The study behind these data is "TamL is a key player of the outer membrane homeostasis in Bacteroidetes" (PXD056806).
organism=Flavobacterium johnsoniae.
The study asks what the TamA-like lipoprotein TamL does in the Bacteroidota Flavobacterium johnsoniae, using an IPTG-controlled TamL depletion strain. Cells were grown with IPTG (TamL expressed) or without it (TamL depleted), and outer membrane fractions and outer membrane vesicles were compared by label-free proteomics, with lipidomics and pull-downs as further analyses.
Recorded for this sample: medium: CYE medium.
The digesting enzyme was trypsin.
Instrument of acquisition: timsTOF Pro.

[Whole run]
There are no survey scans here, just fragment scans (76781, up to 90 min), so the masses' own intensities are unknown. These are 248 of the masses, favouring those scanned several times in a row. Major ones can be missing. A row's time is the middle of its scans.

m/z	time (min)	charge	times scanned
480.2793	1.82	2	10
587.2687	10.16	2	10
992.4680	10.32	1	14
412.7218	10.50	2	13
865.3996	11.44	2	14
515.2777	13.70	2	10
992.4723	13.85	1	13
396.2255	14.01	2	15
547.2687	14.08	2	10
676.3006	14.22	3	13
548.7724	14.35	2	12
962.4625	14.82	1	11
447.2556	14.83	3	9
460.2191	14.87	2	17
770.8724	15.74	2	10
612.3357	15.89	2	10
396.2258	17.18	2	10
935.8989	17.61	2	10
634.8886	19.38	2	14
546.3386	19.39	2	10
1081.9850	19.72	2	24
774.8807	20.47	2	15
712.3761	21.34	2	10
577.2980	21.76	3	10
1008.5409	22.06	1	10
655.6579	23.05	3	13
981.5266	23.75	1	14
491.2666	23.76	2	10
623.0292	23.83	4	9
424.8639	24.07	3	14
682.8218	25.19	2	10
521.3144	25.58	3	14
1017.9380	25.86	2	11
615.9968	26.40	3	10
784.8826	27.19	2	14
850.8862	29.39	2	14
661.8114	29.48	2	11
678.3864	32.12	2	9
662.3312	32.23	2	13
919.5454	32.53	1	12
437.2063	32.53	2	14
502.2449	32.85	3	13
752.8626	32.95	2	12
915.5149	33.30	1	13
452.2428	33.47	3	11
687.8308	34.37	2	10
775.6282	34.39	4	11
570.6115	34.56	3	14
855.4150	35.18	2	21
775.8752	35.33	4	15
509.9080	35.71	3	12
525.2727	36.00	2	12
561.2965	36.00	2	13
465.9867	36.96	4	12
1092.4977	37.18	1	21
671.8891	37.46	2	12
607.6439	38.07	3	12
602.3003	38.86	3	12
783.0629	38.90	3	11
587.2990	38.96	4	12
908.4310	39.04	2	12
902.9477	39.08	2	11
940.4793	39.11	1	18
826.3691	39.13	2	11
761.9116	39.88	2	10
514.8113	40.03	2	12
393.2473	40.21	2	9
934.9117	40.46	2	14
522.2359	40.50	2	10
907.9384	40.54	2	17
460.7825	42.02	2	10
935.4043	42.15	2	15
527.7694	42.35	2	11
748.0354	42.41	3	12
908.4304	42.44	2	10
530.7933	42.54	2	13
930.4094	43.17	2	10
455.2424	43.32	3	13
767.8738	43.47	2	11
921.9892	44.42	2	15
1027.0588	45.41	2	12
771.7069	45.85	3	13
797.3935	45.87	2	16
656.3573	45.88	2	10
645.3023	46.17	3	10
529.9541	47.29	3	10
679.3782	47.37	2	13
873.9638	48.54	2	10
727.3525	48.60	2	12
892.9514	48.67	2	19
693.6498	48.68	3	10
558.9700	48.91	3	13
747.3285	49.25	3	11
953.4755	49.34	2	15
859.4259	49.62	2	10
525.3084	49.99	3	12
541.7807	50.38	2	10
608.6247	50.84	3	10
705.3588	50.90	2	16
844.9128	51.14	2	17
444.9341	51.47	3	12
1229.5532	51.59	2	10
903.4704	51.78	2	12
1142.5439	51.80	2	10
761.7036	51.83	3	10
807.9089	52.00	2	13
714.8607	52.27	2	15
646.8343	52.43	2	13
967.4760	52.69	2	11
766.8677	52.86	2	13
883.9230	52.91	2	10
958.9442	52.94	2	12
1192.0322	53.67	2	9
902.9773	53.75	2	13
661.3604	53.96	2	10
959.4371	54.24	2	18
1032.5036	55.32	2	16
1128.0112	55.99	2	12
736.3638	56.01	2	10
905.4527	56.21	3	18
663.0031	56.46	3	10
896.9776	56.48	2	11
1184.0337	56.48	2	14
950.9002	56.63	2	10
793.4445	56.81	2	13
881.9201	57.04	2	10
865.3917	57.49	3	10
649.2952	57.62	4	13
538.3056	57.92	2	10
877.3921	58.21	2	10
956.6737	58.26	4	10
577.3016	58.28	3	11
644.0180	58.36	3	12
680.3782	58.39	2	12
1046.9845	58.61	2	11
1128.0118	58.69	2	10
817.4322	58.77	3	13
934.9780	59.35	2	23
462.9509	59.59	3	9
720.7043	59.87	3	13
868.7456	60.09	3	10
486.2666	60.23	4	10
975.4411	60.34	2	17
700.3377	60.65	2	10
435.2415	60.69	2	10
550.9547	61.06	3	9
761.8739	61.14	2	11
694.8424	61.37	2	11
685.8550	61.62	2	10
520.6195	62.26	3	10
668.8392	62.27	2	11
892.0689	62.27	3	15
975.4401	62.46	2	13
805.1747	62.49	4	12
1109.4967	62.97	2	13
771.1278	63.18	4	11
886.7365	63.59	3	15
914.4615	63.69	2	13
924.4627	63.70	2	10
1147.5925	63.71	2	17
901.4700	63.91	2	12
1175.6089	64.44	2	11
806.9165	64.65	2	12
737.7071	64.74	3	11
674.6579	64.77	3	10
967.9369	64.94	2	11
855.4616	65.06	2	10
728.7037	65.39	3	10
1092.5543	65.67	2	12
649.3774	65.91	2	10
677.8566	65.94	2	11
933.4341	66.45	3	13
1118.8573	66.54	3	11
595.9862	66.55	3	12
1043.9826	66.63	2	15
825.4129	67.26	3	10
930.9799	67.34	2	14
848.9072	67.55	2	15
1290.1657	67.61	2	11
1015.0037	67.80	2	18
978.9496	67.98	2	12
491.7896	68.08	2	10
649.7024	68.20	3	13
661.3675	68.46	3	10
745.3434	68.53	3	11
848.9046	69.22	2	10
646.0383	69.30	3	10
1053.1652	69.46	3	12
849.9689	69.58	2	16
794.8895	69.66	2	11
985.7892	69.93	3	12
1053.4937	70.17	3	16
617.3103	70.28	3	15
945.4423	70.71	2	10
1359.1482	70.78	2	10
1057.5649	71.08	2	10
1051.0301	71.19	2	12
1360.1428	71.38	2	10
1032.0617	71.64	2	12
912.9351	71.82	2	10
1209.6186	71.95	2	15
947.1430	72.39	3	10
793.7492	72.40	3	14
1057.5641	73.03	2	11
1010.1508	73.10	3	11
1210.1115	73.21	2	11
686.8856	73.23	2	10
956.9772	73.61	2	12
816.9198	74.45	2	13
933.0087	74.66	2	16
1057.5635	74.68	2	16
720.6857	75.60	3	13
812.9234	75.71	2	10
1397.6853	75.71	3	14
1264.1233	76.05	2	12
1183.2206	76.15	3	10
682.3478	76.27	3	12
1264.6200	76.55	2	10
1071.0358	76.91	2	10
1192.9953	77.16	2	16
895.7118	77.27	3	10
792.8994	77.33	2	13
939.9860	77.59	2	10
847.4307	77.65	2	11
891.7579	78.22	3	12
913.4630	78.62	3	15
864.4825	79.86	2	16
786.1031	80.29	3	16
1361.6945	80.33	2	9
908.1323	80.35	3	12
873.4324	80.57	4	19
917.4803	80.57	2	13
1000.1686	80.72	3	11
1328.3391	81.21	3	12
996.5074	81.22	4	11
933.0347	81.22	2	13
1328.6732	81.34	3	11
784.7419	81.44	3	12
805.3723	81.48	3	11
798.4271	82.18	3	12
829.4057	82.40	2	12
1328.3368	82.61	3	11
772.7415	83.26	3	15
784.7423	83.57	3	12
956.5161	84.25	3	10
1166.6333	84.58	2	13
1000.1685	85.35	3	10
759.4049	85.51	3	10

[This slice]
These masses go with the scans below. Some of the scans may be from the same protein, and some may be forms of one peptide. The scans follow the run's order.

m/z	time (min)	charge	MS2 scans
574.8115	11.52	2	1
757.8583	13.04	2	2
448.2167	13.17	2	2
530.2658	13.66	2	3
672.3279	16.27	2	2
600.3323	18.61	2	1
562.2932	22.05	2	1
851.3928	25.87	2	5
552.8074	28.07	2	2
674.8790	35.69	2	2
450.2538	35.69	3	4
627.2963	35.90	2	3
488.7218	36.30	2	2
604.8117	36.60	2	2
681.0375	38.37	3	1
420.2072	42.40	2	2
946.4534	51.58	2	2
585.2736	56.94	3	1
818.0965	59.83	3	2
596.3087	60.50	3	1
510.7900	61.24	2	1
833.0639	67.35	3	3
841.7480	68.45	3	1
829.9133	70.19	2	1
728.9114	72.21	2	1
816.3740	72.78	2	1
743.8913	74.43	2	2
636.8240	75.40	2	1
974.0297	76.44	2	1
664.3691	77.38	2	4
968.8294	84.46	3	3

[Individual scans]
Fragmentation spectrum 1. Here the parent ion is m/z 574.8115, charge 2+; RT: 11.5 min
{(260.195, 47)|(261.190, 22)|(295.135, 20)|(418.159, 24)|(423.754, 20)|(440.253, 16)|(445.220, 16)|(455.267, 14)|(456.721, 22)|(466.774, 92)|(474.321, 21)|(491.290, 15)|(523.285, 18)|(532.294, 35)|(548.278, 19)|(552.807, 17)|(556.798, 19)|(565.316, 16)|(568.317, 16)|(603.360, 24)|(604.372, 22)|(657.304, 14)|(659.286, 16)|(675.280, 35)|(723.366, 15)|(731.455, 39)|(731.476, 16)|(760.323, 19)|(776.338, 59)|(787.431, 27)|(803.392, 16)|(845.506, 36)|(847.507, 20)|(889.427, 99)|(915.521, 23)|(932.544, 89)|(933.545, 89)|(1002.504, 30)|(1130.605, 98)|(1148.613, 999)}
Fragment annotation:
mz,ion
260.20,y2
474.32,y4
603.36,y5
731.48,y6
845.51,y7
932.54,y8
466.77,y8^2+
418.16,b4
776.34,b7
889.43,b8
445.22,b8^2+
1002.50,b9
915.52,y8-NH3
1148.61,precursor
933.55,y8 M+1
Call: SESNKETILK
Posterior probability: 99%
Protein: Phosphate ABC transporter substrate-binding protein, PhoT family (SAMN05444388_1118, A0A1M7ESP7)

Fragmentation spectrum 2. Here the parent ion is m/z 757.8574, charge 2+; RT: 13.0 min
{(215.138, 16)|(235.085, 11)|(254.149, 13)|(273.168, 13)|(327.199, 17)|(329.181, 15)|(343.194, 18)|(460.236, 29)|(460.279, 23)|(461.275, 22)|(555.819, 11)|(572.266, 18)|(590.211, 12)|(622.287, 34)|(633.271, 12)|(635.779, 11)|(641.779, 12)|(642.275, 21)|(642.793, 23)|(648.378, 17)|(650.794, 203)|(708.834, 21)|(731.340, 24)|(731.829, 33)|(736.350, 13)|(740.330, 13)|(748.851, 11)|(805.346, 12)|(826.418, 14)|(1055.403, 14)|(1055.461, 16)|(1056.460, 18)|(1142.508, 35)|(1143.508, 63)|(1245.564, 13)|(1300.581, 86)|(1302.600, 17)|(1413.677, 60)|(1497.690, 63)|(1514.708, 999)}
Fragment annotation:
mz,ion
460.28,y4
1055.46,y9
1142.51,y10
622.29,y11^2+
1300.58,y12
650.79,y12^2+
1413.68,y13
215.14,b2
460.24,b5
641.78,y12-H2O^2+
642.28,y12-NH3^2+
254.15,b3-H2O
748.85,precursor-H2O^2+
1514.71,precursor
1056.46,y9 M+1
Call: TIGTSDDNNHDVVK
Posterior probability: 90%
Protein: Hypothetical lipoprotein (Fjoh_0174, A5FNL0)

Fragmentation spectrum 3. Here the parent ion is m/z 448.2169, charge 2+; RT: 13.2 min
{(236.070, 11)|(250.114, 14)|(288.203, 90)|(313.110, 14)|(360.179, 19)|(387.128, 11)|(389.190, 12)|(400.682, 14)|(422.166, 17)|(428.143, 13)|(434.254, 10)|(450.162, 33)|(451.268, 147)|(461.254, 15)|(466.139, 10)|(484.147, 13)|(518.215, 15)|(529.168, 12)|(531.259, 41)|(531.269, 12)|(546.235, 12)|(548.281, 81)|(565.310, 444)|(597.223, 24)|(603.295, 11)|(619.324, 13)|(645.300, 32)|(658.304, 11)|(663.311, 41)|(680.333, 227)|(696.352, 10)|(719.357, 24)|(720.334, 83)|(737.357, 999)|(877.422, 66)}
Fragment annotation:
mz,ion
288.20,y2
451.27,y3
565.31,y4
680.33,y5
737.36,y6
548.28,y4-NH3
663.31,y5-NH3
720.33,y6-NH3
360.18,y6-H2O^2+
428.14,b5-NH3
450.16,int GDNY
Call: GTGDNYIR
Posterior probability: 99%
Protein: Quinol:cytochrome c oxidoreductase quinone-binding subunit 1 (SAMN05444388_101279, A0A1M6RBZ0)

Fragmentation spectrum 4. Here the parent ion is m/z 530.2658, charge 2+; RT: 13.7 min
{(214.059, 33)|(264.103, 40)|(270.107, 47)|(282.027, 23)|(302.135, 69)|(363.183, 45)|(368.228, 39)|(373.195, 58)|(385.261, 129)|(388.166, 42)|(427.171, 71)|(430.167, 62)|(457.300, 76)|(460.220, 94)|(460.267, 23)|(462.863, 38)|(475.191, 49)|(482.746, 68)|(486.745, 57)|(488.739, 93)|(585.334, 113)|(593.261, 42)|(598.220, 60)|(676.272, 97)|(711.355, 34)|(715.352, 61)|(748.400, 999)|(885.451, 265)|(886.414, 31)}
Fragment annotation:
mz,ion
385.26,y3
585.33,y5
748.40,y6
885.45,y7
486.75,y8^2+
475.19,b4
368.23,y3-NH3
430.17,int HYE
Call: SSHYEAPIR
Posterior probability: 99%
Protein: Quinol:cytochrome c oxidoreductase quinone-binding subunit 1 (SAMN05444388_101279, A0A1M6RBZ0)

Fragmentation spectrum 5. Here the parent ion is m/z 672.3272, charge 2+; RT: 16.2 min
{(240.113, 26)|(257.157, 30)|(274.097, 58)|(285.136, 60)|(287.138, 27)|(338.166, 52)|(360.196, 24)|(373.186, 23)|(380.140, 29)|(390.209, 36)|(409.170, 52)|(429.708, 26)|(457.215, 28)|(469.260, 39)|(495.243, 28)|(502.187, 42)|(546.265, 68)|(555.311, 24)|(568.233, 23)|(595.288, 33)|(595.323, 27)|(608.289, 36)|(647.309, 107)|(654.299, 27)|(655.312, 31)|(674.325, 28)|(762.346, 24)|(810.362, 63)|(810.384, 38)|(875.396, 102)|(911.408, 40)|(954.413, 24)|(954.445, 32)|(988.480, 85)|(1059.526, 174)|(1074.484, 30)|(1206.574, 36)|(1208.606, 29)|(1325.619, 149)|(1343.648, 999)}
Fragment annotation:
mz,ion
390.21,y3
647.31,y5
875.40,y7
988.48,y8
1059.53,y9
1206.57,y10
285.14,b2
469.26,b4
954.45,b8
373.19,y3-NH3
595.29,y10-NH3^2+
338.17,b3-H2O
1343.65,precursor
Call: HFALNNQETNR
Posterior probability: 99%
Protein: Candidate beta-glycosidase Glycoside hydrolase family 3 (Fjoh_3389, A5FEH0)

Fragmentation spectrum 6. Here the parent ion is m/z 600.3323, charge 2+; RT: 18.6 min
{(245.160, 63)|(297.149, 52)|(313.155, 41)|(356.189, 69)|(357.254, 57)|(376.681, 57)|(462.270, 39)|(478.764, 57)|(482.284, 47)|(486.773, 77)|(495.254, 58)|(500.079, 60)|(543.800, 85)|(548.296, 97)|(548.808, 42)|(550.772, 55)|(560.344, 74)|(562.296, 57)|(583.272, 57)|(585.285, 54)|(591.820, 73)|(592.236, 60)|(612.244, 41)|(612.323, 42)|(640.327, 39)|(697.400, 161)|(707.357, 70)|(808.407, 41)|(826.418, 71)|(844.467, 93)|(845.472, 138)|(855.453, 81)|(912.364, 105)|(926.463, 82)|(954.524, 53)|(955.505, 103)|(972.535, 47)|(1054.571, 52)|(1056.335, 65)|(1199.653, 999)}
Fragment annotation:
mz,ion
560.34,y5
697.40,y6
844.47,y7
972.54,y8
486.77,y8^2+
356.19,b3
640.33,b5
954.52,y8-H2O
955.51,y8-NH3
591.82,precursor-NH3^2+
1199.65,precursor
Call: NIQFHVGEKK
Posterior probability: 90%
Protein: Hypothetical lipoprotein (Fjoh_0174, A5FNL0)

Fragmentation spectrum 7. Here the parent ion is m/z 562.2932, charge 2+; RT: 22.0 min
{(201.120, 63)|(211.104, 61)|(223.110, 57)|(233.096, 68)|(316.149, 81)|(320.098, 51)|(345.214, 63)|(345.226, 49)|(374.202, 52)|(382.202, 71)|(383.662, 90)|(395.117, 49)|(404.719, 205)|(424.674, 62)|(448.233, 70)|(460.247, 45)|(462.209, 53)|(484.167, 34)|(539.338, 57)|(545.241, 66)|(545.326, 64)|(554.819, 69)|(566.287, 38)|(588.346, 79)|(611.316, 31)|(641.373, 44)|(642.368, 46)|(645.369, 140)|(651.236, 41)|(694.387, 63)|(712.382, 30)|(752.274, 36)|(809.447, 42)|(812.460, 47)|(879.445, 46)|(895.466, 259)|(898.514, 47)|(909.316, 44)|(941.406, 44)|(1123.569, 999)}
Fragment annotation:
mz,ion
345.23,y3
460.25,y4
588.35,y5
645.37,y6
404.72,y7^2+
895.47,y8
448.23,y8^2+
316.15,b3
211.10,b2-H2O
201.12,a2
1123.57,precursor
Call: DISYGKDGIR
Posterior probability: 99%
Protein: Biopolymer transporter ExbD (Fjoh_0491, A5FMP2)

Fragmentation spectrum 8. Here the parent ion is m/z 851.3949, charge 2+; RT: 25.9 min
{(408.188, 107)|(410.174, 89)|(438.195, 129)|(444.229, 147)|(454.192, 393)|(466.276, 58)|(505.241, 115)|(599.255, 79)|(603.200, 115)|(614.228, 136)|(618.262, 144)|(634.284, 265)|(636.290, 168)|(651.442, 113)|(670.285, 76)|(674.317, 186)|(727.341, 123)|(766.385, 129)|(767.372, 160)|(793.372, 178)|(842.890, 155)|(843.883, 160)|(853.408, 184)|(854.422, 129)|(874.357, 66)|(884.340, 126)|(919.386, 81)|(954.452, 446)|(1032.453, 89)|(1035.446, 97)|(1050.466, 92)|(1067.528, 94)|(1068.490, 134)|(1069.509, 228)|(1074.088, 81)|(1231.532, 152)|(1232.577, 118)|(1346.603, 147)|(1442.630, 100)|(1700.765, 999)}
Fragment annotation: nothing assigned
Call: not identified

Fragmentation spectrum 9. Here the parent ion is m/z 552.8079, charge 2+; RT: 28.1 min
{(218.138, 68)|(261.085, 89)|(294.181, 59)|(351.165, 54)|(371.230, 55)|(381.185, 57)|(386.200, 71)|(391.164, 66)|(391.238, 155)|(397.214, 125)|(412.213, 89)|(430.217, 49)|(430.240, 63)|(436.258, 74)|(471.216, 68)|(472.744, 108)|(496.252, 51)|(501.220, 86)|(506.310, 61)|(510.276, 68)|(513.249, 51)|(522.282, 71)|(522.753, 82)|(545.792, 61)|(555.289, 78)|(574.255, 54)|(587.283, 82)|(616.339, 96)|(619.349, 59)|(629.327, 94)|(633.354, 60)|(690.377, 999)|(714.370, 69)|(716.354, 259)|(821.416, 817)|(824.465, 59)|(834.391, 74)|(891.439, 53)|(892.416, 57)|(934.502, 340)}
Fragment annotation:
mz,ion
633.35,y6
690.38,y7
821.42,y8
934.50,y9
616.34,y6-NH3
Call: AVIMGQTGVTK
Posterior probability: 90%
Protein: UDP-3-O-[3-hydroxymyristoyl] glucosamine N-acyltransferase (SAMN05444388_11084, A0A1M5SPS5)

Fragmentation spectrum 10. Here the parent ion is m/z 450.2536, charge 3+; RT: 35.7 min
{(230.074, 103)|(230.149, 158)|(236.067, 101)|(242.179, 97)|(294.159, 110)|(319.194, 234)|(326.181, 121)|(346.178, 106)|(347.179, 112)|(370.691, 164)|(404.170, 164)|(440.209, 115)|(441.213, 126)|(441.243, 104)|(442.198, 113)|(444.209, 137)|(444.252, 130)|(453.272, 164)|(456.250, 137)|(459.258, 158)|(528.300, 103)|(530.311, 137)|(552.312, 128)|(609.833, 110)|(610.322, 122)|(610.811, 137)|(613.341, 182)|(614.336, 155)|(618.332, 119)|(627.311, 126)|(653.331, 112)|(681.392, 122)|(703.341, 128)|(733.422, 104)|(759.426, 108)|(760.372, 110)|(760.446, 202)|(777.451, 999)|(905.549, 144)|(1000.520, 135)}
Fragment annotation:
mz,ion
319.19,y3
777.45,y7
905.55,y8
453.27,y8^2+
618.33,y11^2+
444.21,b4
759.43,y7-H2O
552.31,y10-NH3^2+
609.83,y11-NH3^2+
326.18,b6-H2O^2+
444.25,precursor-H2O^3+
346.18,int PFT
441.24,int NTKP
459.26,int PFTL
Call: IDNTKPFTLTAK
Posterior probability: 45%
Other possibilities: IDNTKPFTITAK (45%)
Protein: Hypothetical lipoprotein (Fjoh_0174, A5FNL0)

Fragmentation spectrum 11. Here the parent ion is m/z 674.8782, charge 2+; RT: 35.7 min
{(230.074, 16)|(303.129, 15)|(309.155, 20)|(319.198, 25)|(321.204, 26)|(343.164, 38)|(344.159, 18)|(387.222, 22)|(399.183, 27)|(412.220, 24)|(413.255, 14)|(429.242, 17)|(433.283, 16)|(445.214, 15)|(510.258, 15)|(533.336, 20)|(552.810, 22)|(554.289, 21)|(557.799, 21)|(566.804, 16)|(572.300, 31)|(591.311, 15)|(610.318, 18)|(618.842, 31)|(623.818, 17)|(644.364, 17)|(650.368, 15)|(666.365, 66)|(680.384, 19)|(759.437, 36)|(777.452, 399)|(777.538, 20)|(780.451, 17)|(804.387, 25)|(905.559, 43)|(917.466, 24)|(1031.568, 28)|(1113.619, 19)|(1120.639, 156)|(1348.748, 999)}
Fragment annotation:
mz,ion
319.20,y3
533.34,y5
777.45,y7
905.56,y8
1120.64,y10
343.16,b3
572.30,b5
917.47,b8
759.44,y7-H2O
554.29,b5-H2O
557.80,b10-NH3^2+
666.37,precursor-NH3^2+
1348.75,precursor
387.22,int TLTA
Call: IDNTKPFTLTAK
Posterior probability: 50%
Other possibilities: IDNTKPFTITAK (50%)
Protein: Hypothetical lipoprotein (Fjoh_0174, A5FNL0)

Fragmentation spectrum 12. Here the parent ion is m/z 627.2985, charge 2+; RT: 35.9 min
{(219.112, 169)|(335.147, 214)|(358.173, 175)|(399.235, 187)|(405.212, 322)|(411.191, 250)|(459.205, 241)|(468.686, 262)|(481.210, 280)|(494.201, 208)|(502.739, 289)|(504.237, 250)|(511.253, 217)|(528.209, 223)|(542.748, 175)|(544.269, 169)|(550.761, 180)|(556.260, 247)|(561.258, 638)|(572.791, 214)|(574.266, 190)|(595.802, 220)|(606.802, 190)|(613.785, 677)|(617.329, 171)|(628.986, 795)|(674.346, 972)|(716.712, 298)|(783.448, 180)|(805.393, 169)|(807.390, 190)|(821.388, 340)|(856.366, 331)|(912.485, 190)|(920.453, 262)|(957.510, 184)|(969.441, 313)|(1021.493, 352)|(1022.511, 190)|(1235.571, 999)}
Fragment annotation:
mz,ion
504.24,y4
561.26,y5
674.35,y6
821.39,y7
411.19,y7^2+
920.45,y8
1021.49,y9
511.25,y9^2+
358.17,y3-NH3
502.74,y9-NH3^2+
Call: TMTVM(+15.99)LGENNK
Posterior probability: 99%
Protein: Biopolymer transporter ExbD (Fjoh_0491, A5FMP2)

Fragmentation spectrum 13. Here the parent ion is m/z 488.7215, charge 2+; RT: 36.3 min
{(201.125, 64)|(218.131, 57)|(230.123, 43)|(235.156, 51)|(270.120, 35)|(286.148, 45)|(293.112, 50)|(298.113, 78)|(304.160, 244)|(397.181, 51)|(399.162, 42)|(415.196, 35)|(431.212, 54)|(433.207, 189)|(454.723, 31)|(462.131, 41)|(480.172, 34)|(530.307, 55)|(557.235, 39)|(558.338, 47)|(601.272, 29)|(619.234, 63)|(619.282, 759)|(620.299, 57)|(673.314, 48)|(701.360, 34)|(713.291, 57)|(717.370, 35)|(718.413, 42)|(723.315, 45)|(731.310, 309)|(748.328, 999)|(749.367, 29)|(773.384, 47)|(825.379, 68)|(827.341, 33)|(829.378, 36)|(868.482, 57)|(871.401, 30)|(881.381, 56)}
Fragment annotation:
mz,ion
304.16,y2
433.21,y3
619.28,y4
748.33,y5
431.21,y6^2+
286.15,y2-H2O
415.20,y3-H2O
601.27,y4-H2O
731.31,y5-NH3
201.13,a2
Call: DLEWEER
Posterior probability: 99%
Protein: Fumarate hydratase class I (SAMN05444388_10878, A0A1M5RAY2)

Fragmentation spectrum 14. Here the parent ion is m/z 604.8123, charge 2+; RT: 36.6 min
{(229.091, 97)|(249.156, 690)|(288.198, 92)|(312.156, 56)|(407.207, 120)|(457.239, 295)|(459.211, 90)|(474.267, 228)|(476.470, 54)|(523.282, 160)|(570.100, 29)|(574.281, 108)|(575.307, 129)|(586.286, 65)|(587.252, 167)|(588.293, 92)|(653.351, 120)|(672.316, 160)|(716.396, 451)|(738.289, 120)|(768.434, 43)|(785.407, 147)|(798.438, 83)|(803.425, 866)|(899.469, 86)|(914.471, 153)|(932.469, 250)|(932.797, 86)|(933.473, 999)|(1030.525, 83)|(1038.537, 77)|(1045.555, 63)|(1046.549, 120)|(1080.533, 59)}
Fragment annotation:
mz,ion
474.27,y4
716.40,y6
803.43,y7
932.47,y8
1045.56,y9
523.28,y9^2+
457.24,y4-NH3
586.29,y5-NH3
785.41,y7-H2O
459.21,int ESIE
Call: YLESIEVNNK
Posterior probability: 99%
Protein: Amino acid permease-associated region (Fjoh_2130, A5FI07)

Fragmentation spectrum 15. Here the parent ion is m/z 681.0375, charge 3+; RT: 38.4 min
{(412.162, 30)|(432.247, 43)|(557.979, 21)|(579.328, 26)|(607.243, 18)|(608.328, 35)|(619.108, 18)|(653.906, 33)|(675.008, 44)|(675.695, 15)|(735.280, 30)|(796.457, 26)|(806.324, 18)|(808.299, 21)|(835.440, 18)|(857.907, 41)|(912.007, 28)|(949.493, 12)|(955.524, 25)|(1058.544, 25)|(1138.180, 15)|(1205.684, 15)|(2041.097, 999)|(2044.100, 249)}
Fragment annotation:
mz,ion
432.25,y4
653.91,y12^2+
912.01,y16^2+
955.52,y17^2+
735.28,b6
806.32,b7
2041.10,precursor
Call: MSSHYEAPIRKPLVIGDK
Posterior probability: 90%
Protein: Quinol:cytochrome c oxidoreductase quinone-binding subunit 1 (SAMN05444388_101279, A0A1M6RBZ0)

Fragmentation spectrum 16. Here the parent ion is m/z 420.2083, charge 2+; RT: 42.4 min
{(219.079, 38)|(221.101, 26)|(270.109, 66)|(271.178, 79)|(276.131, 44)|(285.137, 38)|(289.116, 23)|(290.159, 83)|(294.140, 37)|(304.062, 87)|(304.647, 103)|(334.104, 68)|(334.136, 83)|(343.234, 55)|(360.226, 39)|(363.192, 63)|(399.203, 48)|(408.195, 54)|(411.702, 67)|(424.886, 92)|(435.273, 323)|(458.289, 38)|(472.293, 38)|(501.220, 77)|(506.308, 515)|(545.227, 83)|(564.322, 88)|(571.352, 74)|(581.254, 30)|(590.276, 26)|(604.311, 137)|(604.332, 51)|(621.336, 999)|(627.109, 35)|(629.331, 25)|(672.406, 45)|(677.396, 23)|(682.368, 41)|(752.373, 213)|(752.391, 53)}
Fragment annotation:
mz,ion
435.27,y3
506.31,y4
621.34,y5
752.37,y6
219.08,b2
334.10,b3
271.18,y2-NH3
604.31,y5-NH3
334.14,int DAF
Call: SMDAFIR
Posterior probability: 99%
Protein: Fumarate hydratase class I (SAMN05444388_10878, A0A1M5RAY2)

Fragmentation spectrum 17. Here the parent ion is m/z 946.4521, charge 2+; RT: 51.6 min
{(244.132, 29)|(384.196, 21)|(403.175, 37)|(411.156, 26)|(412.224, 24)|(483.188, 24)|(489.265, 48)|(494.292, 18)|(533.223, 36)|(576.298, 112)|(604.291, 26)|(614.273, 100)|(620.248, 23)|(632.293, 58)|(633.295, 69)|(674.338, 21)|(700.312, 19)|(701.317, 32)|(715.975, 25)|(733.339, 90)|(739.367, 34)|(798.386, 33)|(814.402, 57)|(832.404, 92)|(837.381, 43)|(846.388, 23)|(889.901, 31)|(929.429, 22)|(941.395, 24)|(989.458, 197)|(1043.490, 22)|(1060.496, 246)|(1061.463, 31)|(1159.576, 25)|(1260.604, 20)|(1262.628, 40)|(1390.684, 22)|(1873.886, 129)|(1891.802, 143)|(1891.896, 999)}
Fragment annotation:
mz,ion
489.27,y4
576.30,y5
739.37,y6
989.46,y8
1060.50,y9
1159.58,y10
1260.60,y11
846.39,y15^2+
889.90,y16^2+
403.18,b4
632.29,b6
733.34,b7
832.40,b8
244.13,y2-NH3
837.38,y15-H2O^2+
614.27,b6-H2O
814.40,b8-H2O
604.29,a6
1891.90,precursor
Call: ISSDTQTVASYYSLDNK
Posterior probability: 99%
Protein: Hypothetical lipoprotein (Fjoh_0174, A5FNL0)

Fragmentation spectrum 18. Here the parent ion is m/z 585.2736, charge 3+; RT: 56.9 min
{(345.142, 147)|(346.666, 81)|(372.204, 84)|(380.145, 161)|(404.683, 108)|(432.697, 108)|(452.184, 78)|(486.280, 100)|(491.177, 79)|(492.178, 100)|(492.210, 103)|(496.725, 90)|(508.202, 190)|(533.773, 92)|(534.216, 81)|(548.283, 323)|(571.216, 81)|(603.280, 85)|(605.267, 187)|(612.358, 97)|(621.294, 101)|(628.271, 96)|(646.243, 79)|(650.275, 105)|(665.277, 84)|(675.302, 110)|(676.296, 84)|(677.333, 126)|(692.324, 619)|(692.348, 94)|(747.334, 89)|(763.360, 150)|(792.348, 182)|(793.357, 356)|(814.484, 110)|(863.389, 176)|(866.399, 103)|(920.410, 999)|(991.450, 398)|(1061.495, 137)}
Fragment annotation: nothing assigned
Call: not identified

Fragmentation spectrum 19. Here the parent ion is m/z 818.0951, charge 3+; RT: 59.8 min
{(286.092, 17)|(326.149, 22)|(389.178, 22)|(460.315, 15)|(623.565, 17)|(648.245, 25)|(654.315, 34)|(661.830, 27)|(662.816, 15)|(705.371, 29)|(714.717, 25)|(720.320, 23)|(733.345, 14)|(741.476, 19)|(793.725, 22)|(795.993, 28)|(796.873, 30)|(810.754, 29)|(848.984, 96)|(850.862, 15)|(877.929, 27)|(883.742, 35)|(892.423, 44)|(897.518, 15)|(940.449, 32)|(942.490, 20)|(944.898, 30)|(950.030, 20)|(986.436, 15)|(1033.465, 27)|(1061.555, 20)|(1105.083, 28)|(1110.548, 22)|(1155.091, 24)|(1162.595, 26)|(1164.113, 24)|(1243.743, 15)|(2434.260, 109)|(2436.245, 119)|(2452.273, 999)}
Fragment annotation:
mz,ion
460.32,y4
741.48,y7
1243.74,y12
848.98,y16^2+
950.03,y18^2+
1105.08,y20^2+
1162.60,y21^2+
661.83,b11^2+
940.45,b17^2+
389.18,b3-H2O
796.87,b14-H2O^2+
2452.27,precursor
Call: KDYFSDPNNKLSSNTAPILLSK
Posterior probability: 90%
Protein: Hypothetical lipoprotein (Fjoh_0174, A5FNL0)

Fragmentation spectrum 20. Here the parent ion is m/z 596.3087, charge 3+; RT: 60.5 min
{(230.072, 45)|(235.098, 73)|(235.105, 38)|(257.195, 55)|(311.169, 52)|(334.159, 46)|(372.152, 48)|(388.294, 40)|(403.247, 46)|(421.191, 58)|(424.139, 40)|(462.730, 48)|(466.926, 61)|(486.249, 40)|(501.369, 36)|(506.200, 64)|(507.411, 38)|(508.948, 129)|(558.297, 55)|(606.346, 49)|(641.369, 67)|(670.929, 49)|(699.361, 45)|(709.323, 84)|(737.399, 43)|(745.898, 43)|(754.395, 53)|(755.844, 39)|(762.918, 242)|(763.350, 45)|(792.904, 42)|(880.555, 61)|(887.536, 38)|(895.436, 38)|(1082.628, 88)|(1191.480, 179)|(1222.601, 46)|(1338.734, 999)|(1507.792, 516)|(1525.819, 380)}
Fragment annotation:
mz,ion
388.29,y3
501.37,y4
880.56,y7
1082.63,y9
641.37,y11^2+
1338.73,y12
762.92,y13^2+
508.95,y13^3+
506.20,b4
257.20,y2-H2O
1507.79,y13-NH3
754.40,y13-NH3^2+
235.11,a2
421.19,a3
372.15,int GAQD
Call: DFWGAQDSHLEIIKK
Posterior probability: 99%
Protein: PhoH-like protein (SAMN05444388_12114, A0A1M7FNI2)

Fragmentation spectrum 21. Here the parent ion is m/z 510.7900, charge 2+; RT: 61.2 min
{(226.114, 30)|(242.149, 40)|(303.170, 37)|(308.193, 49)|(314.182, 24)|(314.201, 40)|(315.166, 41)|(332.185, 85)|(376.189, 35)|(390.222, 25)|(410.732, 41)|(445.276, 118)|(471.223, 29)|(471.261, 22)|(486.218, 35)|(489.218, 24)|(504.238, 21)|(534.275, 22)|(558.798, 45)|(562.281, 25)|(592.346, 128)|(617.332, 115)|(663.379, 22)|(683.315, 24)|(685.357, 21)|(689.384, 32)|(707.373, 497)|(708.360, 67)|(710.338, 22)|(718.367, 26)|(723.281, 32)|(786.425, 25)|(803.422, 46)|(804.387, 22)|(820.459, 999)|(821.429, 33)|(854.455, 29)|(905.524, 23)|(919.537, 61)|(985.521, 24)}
Fragment annotation:
mz,ion
445.28,y4
592.35,y5
707.37,y6
820.46,y7
410.73,y7^2+
919.54,y8
689.38,b6
314.18,y3-H2O
315.17,y3-NH3
803.42,y7-NH3
242.15,int IQ
376.19,int IDF
Call: TVIDFIQGK
Posterior probability: 99%
Protein: Phosphate ABC transporter substrate-binding protein, PhoT family (SAMN05444388_1118, A0A1M7ESP7)

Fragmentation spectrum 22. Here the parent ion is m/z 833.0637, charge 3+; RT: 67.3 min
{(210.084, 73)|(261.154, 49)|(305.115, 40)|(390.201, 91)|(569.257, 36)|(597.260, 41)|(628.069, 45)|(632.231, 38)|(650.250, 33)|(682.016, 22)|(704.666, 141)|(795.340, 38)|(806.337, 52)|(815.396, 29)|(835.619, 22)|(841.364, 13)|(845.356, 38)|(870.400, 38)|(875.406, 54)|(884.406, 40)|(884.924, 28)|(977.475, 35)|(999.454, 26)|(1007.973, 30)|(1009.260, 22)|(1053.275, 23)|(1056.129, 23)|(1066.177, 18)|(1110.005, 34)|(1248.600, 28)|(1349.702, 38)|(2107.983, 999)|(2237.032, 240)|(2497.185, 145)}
Fragment annotation: nothing assigned
Call: no peptide assigned

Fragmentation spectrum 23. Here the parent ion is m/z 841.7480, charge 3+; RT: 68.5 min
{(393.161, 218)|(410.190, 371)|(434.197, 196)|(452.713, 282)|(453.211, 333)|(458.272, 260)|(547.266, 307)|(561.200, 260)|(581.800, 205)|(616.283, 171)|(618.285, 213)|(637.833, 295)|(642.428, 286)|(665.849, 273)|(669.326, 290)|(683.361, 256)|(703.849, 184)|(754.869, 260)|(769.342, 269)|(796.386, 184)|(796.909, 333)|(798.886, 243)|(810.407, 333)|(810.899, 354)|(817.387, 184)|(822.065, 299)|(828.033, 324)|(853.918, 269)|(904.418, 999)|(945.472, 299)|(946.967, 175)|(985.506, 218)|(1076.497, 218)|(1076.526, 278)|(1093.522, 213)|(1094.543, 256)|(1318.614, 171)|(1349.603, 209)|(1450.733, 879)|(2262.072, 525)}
Fragment annotation:
mz,ion
618.29,y5
817.39,y7
904.42,y8
452.71,y8^2+
796.39,b6
1093.52,b9
547.27,b9^2+
810.41,b14^2+
853.92,b15^2+
2262.07,b20
1076.50,b9-NH3
Call: LYKNNYPAELWGGISAQC(+57.02)PVDK
Posterior probability: 90%
Protein: Hypothetical lipoprotein (Fjoh_0174, A5FNL0)

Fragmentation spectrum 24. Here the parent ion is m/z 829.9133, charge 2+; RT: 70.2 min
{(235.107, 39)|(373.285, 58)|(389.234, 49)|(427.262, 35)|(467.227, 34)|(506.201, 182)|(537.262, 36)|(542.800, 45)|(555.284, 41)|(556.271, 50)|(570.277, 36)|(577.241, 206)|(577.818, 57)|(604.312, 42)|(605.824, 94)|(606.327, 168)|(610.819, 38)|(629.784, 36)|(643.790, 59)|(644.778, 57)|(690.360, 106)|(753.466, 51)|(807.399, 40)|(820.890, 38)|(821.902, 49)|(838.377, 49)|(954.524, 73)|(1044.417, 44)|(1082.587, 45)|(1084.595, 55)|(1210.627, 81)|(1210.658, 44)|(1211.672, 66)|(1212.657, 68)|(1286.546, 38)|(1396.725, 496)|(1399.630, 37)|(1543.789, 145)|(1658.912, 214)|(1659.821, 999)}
Compared with scan 20, the neutral mass is about 128.09 Da lighter. Recurring here: that scan's b4. Moved by the same mass: scan 20's y4 to 373.29 (y3 here), y9 to 954.52 (y8 here), y12 to 1210.66 (y11 here).
Fragment annotation:
mz,ion
373.29,y3
954.52,y8
1082.59,y9
1210.66,y11
605.82,y11^2+
1396.73,y12
1543.79,y13
506.20,b4
577.24,b5
1044.42,b9
1286.55,b11
1399.63,b12
690.36,y12-NH3^2+
235.11,a2
467.23,int SHLE
Call: DFWGAQDSHLEIIK
Posterior probability: 99%
Protein: PhoH-like protein (SAMN05444388_12114, A0A1M7FNI2)

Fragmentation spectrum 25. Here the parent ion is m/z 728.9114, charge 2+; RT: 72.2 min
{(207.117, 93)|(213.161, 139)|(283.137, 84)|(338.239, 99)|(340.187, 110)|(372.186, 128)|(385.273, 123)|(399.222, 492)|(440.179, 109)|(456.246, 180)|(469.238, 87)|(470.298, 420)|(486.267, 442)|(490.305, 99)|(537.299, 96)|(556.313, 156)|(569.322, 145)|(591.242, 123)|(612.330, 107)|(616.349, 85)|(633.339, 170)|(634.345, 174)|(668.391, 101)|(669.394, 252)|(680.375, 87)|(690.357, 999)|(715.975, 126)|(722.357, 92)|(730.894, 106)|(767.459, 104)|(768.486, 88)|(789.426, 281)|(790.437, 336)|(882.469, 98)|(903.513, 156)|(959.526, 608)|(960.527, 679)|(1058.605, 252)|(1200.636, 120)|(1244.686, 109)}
Fragment annotation:
mz,ion
486.27,y5
633.34,y6
690.36,y7
789.43,y8
959.53,y10
1058.61,y11
1244.69,y13
213.16,b2
399.22,b4
668.39,b7
767.46,b8
372.19,y4-NH3
469.24,y5-NH3
537.30,b6-H2O
283.14,int PNA
960.53,y10 M+1
Call: VLADVGLVGFPNAGK
Posterior probability: 99%
Protein: GTPase Obg (obg, A5FMX0)

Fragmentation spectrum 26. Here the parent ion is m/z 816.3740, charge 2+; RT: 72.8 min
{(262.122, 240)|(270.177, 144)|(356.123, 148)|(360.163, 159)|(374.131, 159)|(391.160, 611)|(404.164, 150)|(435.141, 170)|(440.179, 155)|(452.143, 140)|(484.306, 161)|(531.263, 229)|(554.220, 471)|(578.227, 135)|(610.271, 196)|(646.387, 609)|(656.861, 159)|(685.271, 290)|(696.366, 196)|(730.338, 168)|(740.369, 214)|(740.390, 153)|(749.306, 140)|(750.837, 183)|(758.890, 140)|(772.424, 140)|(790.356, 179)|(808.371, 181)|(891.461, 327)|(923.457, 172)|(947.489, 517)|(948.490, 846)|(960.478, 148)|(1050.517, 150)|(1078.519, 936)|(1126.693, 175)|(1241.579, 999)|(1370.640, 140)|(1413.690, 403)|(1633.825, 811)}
Fragment annotation:
mz,ion
646.39,y6
947.49,y9
1078.52,y10
1241.58,y11
1370.64,y12
262.12,b2
391.16,b3
554.22,b4
685.27,b5
750.84,y13-NH3^2+
374.13,b3-NH3
440.18,int FEY
Call: NFEYMGEDPFLAAK
Posterior probability: 90%
Protein: Candidate beta-glycosidase Glycoside hydrolase family 3 (Fjoh_3389, A5FEH0)

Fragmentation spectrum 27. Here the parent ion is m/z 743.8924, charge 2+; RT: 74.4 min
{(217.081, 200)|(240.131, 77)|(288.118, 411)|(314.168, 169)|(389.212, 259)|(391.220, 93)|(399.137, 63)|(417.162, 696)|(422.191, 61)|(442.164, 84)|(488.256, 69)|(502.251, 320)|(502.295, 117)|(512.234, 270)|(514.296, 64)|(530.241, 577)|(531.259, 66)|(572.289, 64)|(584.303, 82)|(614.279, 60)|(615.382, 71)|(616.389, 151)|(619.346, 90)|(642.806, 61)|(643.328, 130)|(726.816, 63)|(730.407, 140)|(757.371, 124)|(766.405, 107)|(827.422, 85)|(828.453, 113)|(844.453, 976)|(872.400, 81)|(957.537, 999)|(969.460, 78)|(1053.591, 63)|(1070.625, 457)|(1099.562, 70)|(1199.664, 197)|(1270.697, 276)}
Fragment annotation:
mz,ion
389.21,y3
502.30,y4
615.38,y5
730.41,y6
844.45,y7
957.54,y8
1070.63,y9
1199.66,y10
1270.70,y11
217.08,b2
288.12,b3
417.16,b4
530.24,b5
643.33,b6
757.37,b7
872.40,b8
827.42,y7-NH3
1053.59,y9-NH3
512.23,b5-H2O
502.25,a5
314.17,int AEL
Call: SEAELINDLLNQK
Posterior probability: 99%
Protein: Phosphate ABC transporter substrate-binding protein, PhoT family (SAMN05444388_1118, A0A1M7ESP7)

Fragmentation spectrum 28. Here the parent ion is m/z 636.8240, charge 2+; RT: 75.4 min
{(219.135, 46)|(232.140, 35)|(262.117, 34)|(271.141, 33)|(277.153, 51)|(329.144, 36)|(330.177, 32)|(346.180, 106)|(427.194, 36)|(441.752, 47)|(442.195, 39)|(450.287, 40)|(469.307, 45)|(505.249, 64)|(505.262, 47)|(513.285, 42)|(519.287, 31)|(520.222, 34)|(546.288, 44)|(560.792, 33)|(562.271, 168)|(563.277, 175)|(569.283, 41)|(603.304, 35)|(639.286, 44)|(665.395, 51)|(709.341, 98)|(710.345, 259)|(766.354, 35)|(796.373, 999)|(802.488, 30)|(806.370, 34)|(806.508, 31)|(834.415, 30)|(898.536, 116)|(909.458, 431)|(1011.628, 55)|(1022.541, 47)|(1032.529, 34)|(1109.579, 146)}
Fragment annotation:
mz,ion
232.14,y2
505.25,y4
562.27,y5
709.34,y6
796.37,y7
909.46,y8
1022.54,y9
1109.58,y10
346.18,b3-H2O
546.29,b5-H2O
Call: YSILSFGWSGR
Posterior probability: 99%
Protein: Quinol:cytochrome c oxidoreductase quinone-binding subunit 1 (SAMN05444388_101279, A0A1M6RBZ0)

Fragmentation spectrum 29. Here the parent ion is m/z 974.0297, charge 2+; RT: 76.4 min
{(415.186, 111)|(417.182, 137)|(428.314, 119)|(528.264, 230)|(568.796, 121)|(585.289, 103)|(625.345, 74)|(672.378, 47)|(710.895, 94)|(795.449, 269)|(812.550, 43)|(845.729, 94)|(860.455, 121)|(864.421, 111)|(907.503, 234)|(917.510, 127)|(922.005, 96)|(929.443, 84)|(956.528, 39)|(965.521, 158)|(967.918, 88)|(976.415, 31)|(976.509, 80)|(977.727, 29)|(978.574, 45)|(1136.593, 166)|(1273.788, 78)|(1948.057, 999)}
Fragment annotation:
mz,ion
860.46,y7
1136.59,y9
568.80,y9^2+
625.35,y10^2+
795.45,y14^2+
415.19,b4
528.26,b5
585.29,b6
907.50,y16-H2O^2+
956.53,b9-H2O
965.52,precursor-NH3^2+
Call: DIEGIGIIYLDDKDIVR
Posterior probability: 90%
Protein: PhoH-like protein (SAMN05444388_12114, A0A1M7FNI2)

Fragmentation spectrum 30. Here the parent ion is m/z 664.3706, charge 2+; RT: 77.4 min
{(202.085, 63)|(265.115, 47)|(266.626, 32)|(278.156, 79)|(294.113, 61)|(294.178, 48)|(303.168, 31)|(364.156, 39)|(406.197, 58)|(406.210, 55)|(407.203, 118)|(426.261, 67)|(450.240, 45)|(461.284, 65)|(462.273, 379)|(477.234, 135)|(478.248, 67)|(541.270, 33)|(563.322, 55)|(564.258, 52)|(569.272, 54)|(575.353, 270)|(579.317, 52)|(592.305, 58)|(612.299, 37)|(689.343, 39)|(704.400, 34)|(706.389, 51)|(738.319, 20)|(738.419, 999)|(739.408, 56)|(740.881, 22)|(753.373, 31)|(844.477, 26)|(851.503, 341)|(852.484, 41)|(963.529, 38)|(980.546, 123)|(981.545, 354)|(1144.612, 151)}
Fragment annotation:
mz,ion
294.18,y2
462.27,y4
575.35,y5
738.42,y6
851.50,y7
426.26,y7^2+
980.55,y8
477.23,b4
753.37,b6
963.53,b8
406.20,int LYE
Call: ALYEIYLPAFK
Posterior probability: 99%
Protein: Candidate beta-glycosidase Glycoside hydrolase family 3 (Fjoh_3389, A5FEH0)

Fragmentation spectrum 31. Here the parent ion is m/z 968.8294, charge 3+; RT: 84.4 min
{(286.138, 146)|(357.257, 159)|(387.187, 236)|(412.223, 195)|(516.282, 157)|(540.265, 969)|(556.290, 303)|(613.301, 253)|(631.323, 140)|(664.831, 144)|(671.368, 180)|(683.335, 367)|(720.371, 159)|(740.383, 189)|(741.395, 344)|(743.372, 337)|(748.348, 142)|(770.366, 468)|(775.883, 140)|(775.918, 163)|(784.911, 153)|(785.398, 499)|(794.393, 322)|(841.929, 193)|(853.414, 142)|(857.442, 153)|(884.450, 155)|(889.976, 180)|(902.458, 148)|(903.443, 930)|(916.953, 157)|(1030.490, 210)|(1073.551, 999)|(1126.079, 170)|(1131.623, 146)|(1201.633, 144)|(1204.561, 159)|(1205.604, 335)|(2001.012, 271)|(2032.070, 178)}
Fragment annotation: nothing assigned
Call: unassigned
Several fragments fit a peptide of similar m/z: ELTAGTQSIEGLGDITIMGLYTVYETK/3 at m/z 968.49, with y4 540.27, y6 740.38, y7 903.44, y9 1073.55, b20 2001.01

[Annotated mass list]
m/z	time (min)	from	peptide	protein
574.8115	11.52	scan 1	SESNKETILK	Phosphate ABC transporter substrate-binding protein, PhoT family (A0A1M7ESP7)
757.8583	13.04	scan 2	TIGTSDDNNHDVVK	Hypothetical lipoprotein (A5FNL0)
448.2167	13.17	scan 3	GTGDNYIR	Quinol:cytochrome c oxidoreductase quinone-binding subunit 1 (A0A1M6RBZ0)
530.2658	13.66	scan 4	SSHYEAPIR	Quinol:cytochrome c oxidoreductase quinone-binding subunit 1 (A0A1M6RBZ0)
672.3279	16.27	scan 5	HFALNNQETNR	Candidate beta-glycosidase Glycoside hydrolase family 3 (A5FEH0)
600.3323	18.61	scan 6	NIQFHVGEKK	Hypothetical lipoprotein (A5FNL0)
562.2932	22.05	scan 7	DISYGKDGIR	Biopolymer transporter ExbD (A5FMP2)
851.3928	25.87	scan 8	no label	-
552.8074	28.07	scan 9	AVIMGQTGVTK	UDP-3-O-[3-hydroxymyristoyl] glucosamine N-acyltransferase (A0A1M5SPS5)
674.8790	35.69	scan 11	IDNTKPFTLTAK (I or L uncertain)	Hypothetical lipoprotein (A5FNL0)
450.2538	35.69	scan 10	IDNTKPFTLTAK (I or L uncertain)	Hypothetical lipoprotein (A5FNL0)
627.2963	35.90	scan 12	TMTVM(+15.99)LGENNK	Biopolymer transporter ExbD (A5FMP2)
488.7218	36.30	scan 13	DLEWEER	Fumarate hydratase class I (A0A1M5RAY2)
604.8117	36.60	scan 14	YLESIEVNNK	Amino acid permease-associated region (A5FI07)
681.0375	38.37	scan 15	MSSHYEAPIRKPLVIGDK	Quinol:cytochrome c oxidoreductase quinone-binding subunit 1 (A0A1M6RBZ0)
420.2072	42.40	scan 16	SMDAFIR	Fumarate hydratase class I (A0A1M5RAY2)
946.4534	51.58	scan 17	ISSDTQTVASYYSLDNK	Hypothetical lipoprotein (A5FNL0)
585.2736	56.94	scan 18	no label	-
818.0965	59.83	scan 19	KDYFSDPNNKLSSNTAPILLSK	Hypothetical lipoprotein (A5FNL0)
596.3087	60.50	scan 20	DFWGAQDSHLEIIKK	PhoH-like protein (A0A1M7FNI2)
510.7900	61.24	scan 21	TVIDFIQGK	Phosphate ABC transporter substrate-binding protein, PhoT family (A0A1M7ESP7)
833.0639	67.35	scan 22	no label	-
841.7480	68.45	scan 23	LYKNNYPAELWGGISAQC(+57.02)PVDK	Hypothetical lipoprotein (A5FNL0)
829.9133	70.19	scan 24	DFWGAQDSHLEIIK	PhoH-like protein (A0A1M7FNI2)
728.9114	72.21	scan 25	VLADVGLVGFPNAGK	obg
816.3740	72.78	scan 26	NFEYMGEDPFLAAK	Candidate beta-glycosidase Glycoside hydrolase family 3 (A5FEH0)
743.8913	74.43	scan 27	SEAELINDLLNQK	Phosphate ABC transporter substrate-binding protein, PhoT family (A0A1M7ESP7)
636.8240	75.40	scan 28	YSILSFGWSGR	Quinol:cytochrome c oxidoreductase quinone-binding subunit 1 (A0A1M6RBZ0)
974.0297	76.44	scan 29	DIEGIGIIYLDDKDIVR	PhoH-like protein (A0A1M7FNI2)
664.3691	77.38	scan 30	ALYEIYLPAFK	Candidate beta-glycosidase Glycoside hydrolase family 3 (A5FEH0)
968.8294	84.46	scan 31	no label	-

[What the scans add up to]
- Scans 1, 21 and 27: 3 peptides of Phosphate ABC transporter substrate-binding protein, PhoT family (SAMN05444388_1118, A0A1M7ESP7). These scans cover residues 26-35, 72-84 and 136-144 of its 307 residues.
- Scans 2, 6, 10, 11, 17, 19 and 23: 6 peptides of Hypothetical lipoprotein (Fjoh_0174, A5FNL0). These scans cover residues 75-117, 162-175, 183-199 and 206-227 of its 250 residues.
- Scans 3, 4, 15 and 28: 4 peptides of Quinol:cytochrome c oxidoreductase quinone-binding subunit 1 (SAMN05444388_101279, A0A1M6RBZ0). These scans cover residues 1-18, 203-213 and 449-456 of its 466 residues.
- Scans 5, 26 and 30: 3 peptides of Candidate beta-glycosidase Glycoside hydrolase family 3 (Fjoh_3389, A5FEH0). These scans cover residues 155-168, 188-198 and 209-219 of its 738 residues.
- Scans 7 and 12: 2 peptides of Biopolymer transporter ExbD (Fjoh_0491, A5FMP2). These scans cover residues 77-87 and 104-113 of its 184 residues.
- Scans 13 and 16: 2 peptides of Fumarate hydratase class I (SAMN05444388_10878, A0A1M5RAY2). These scans cover residues 205-211 and 267-273 of its 534 residues.
- Scans 20, 24 and 29: 3 peptides of PhoH-like protein (SAMN05444388_12114, A0A1M7FNI2). These scans cover residues 15-29 and 282-298 of its 316 residues.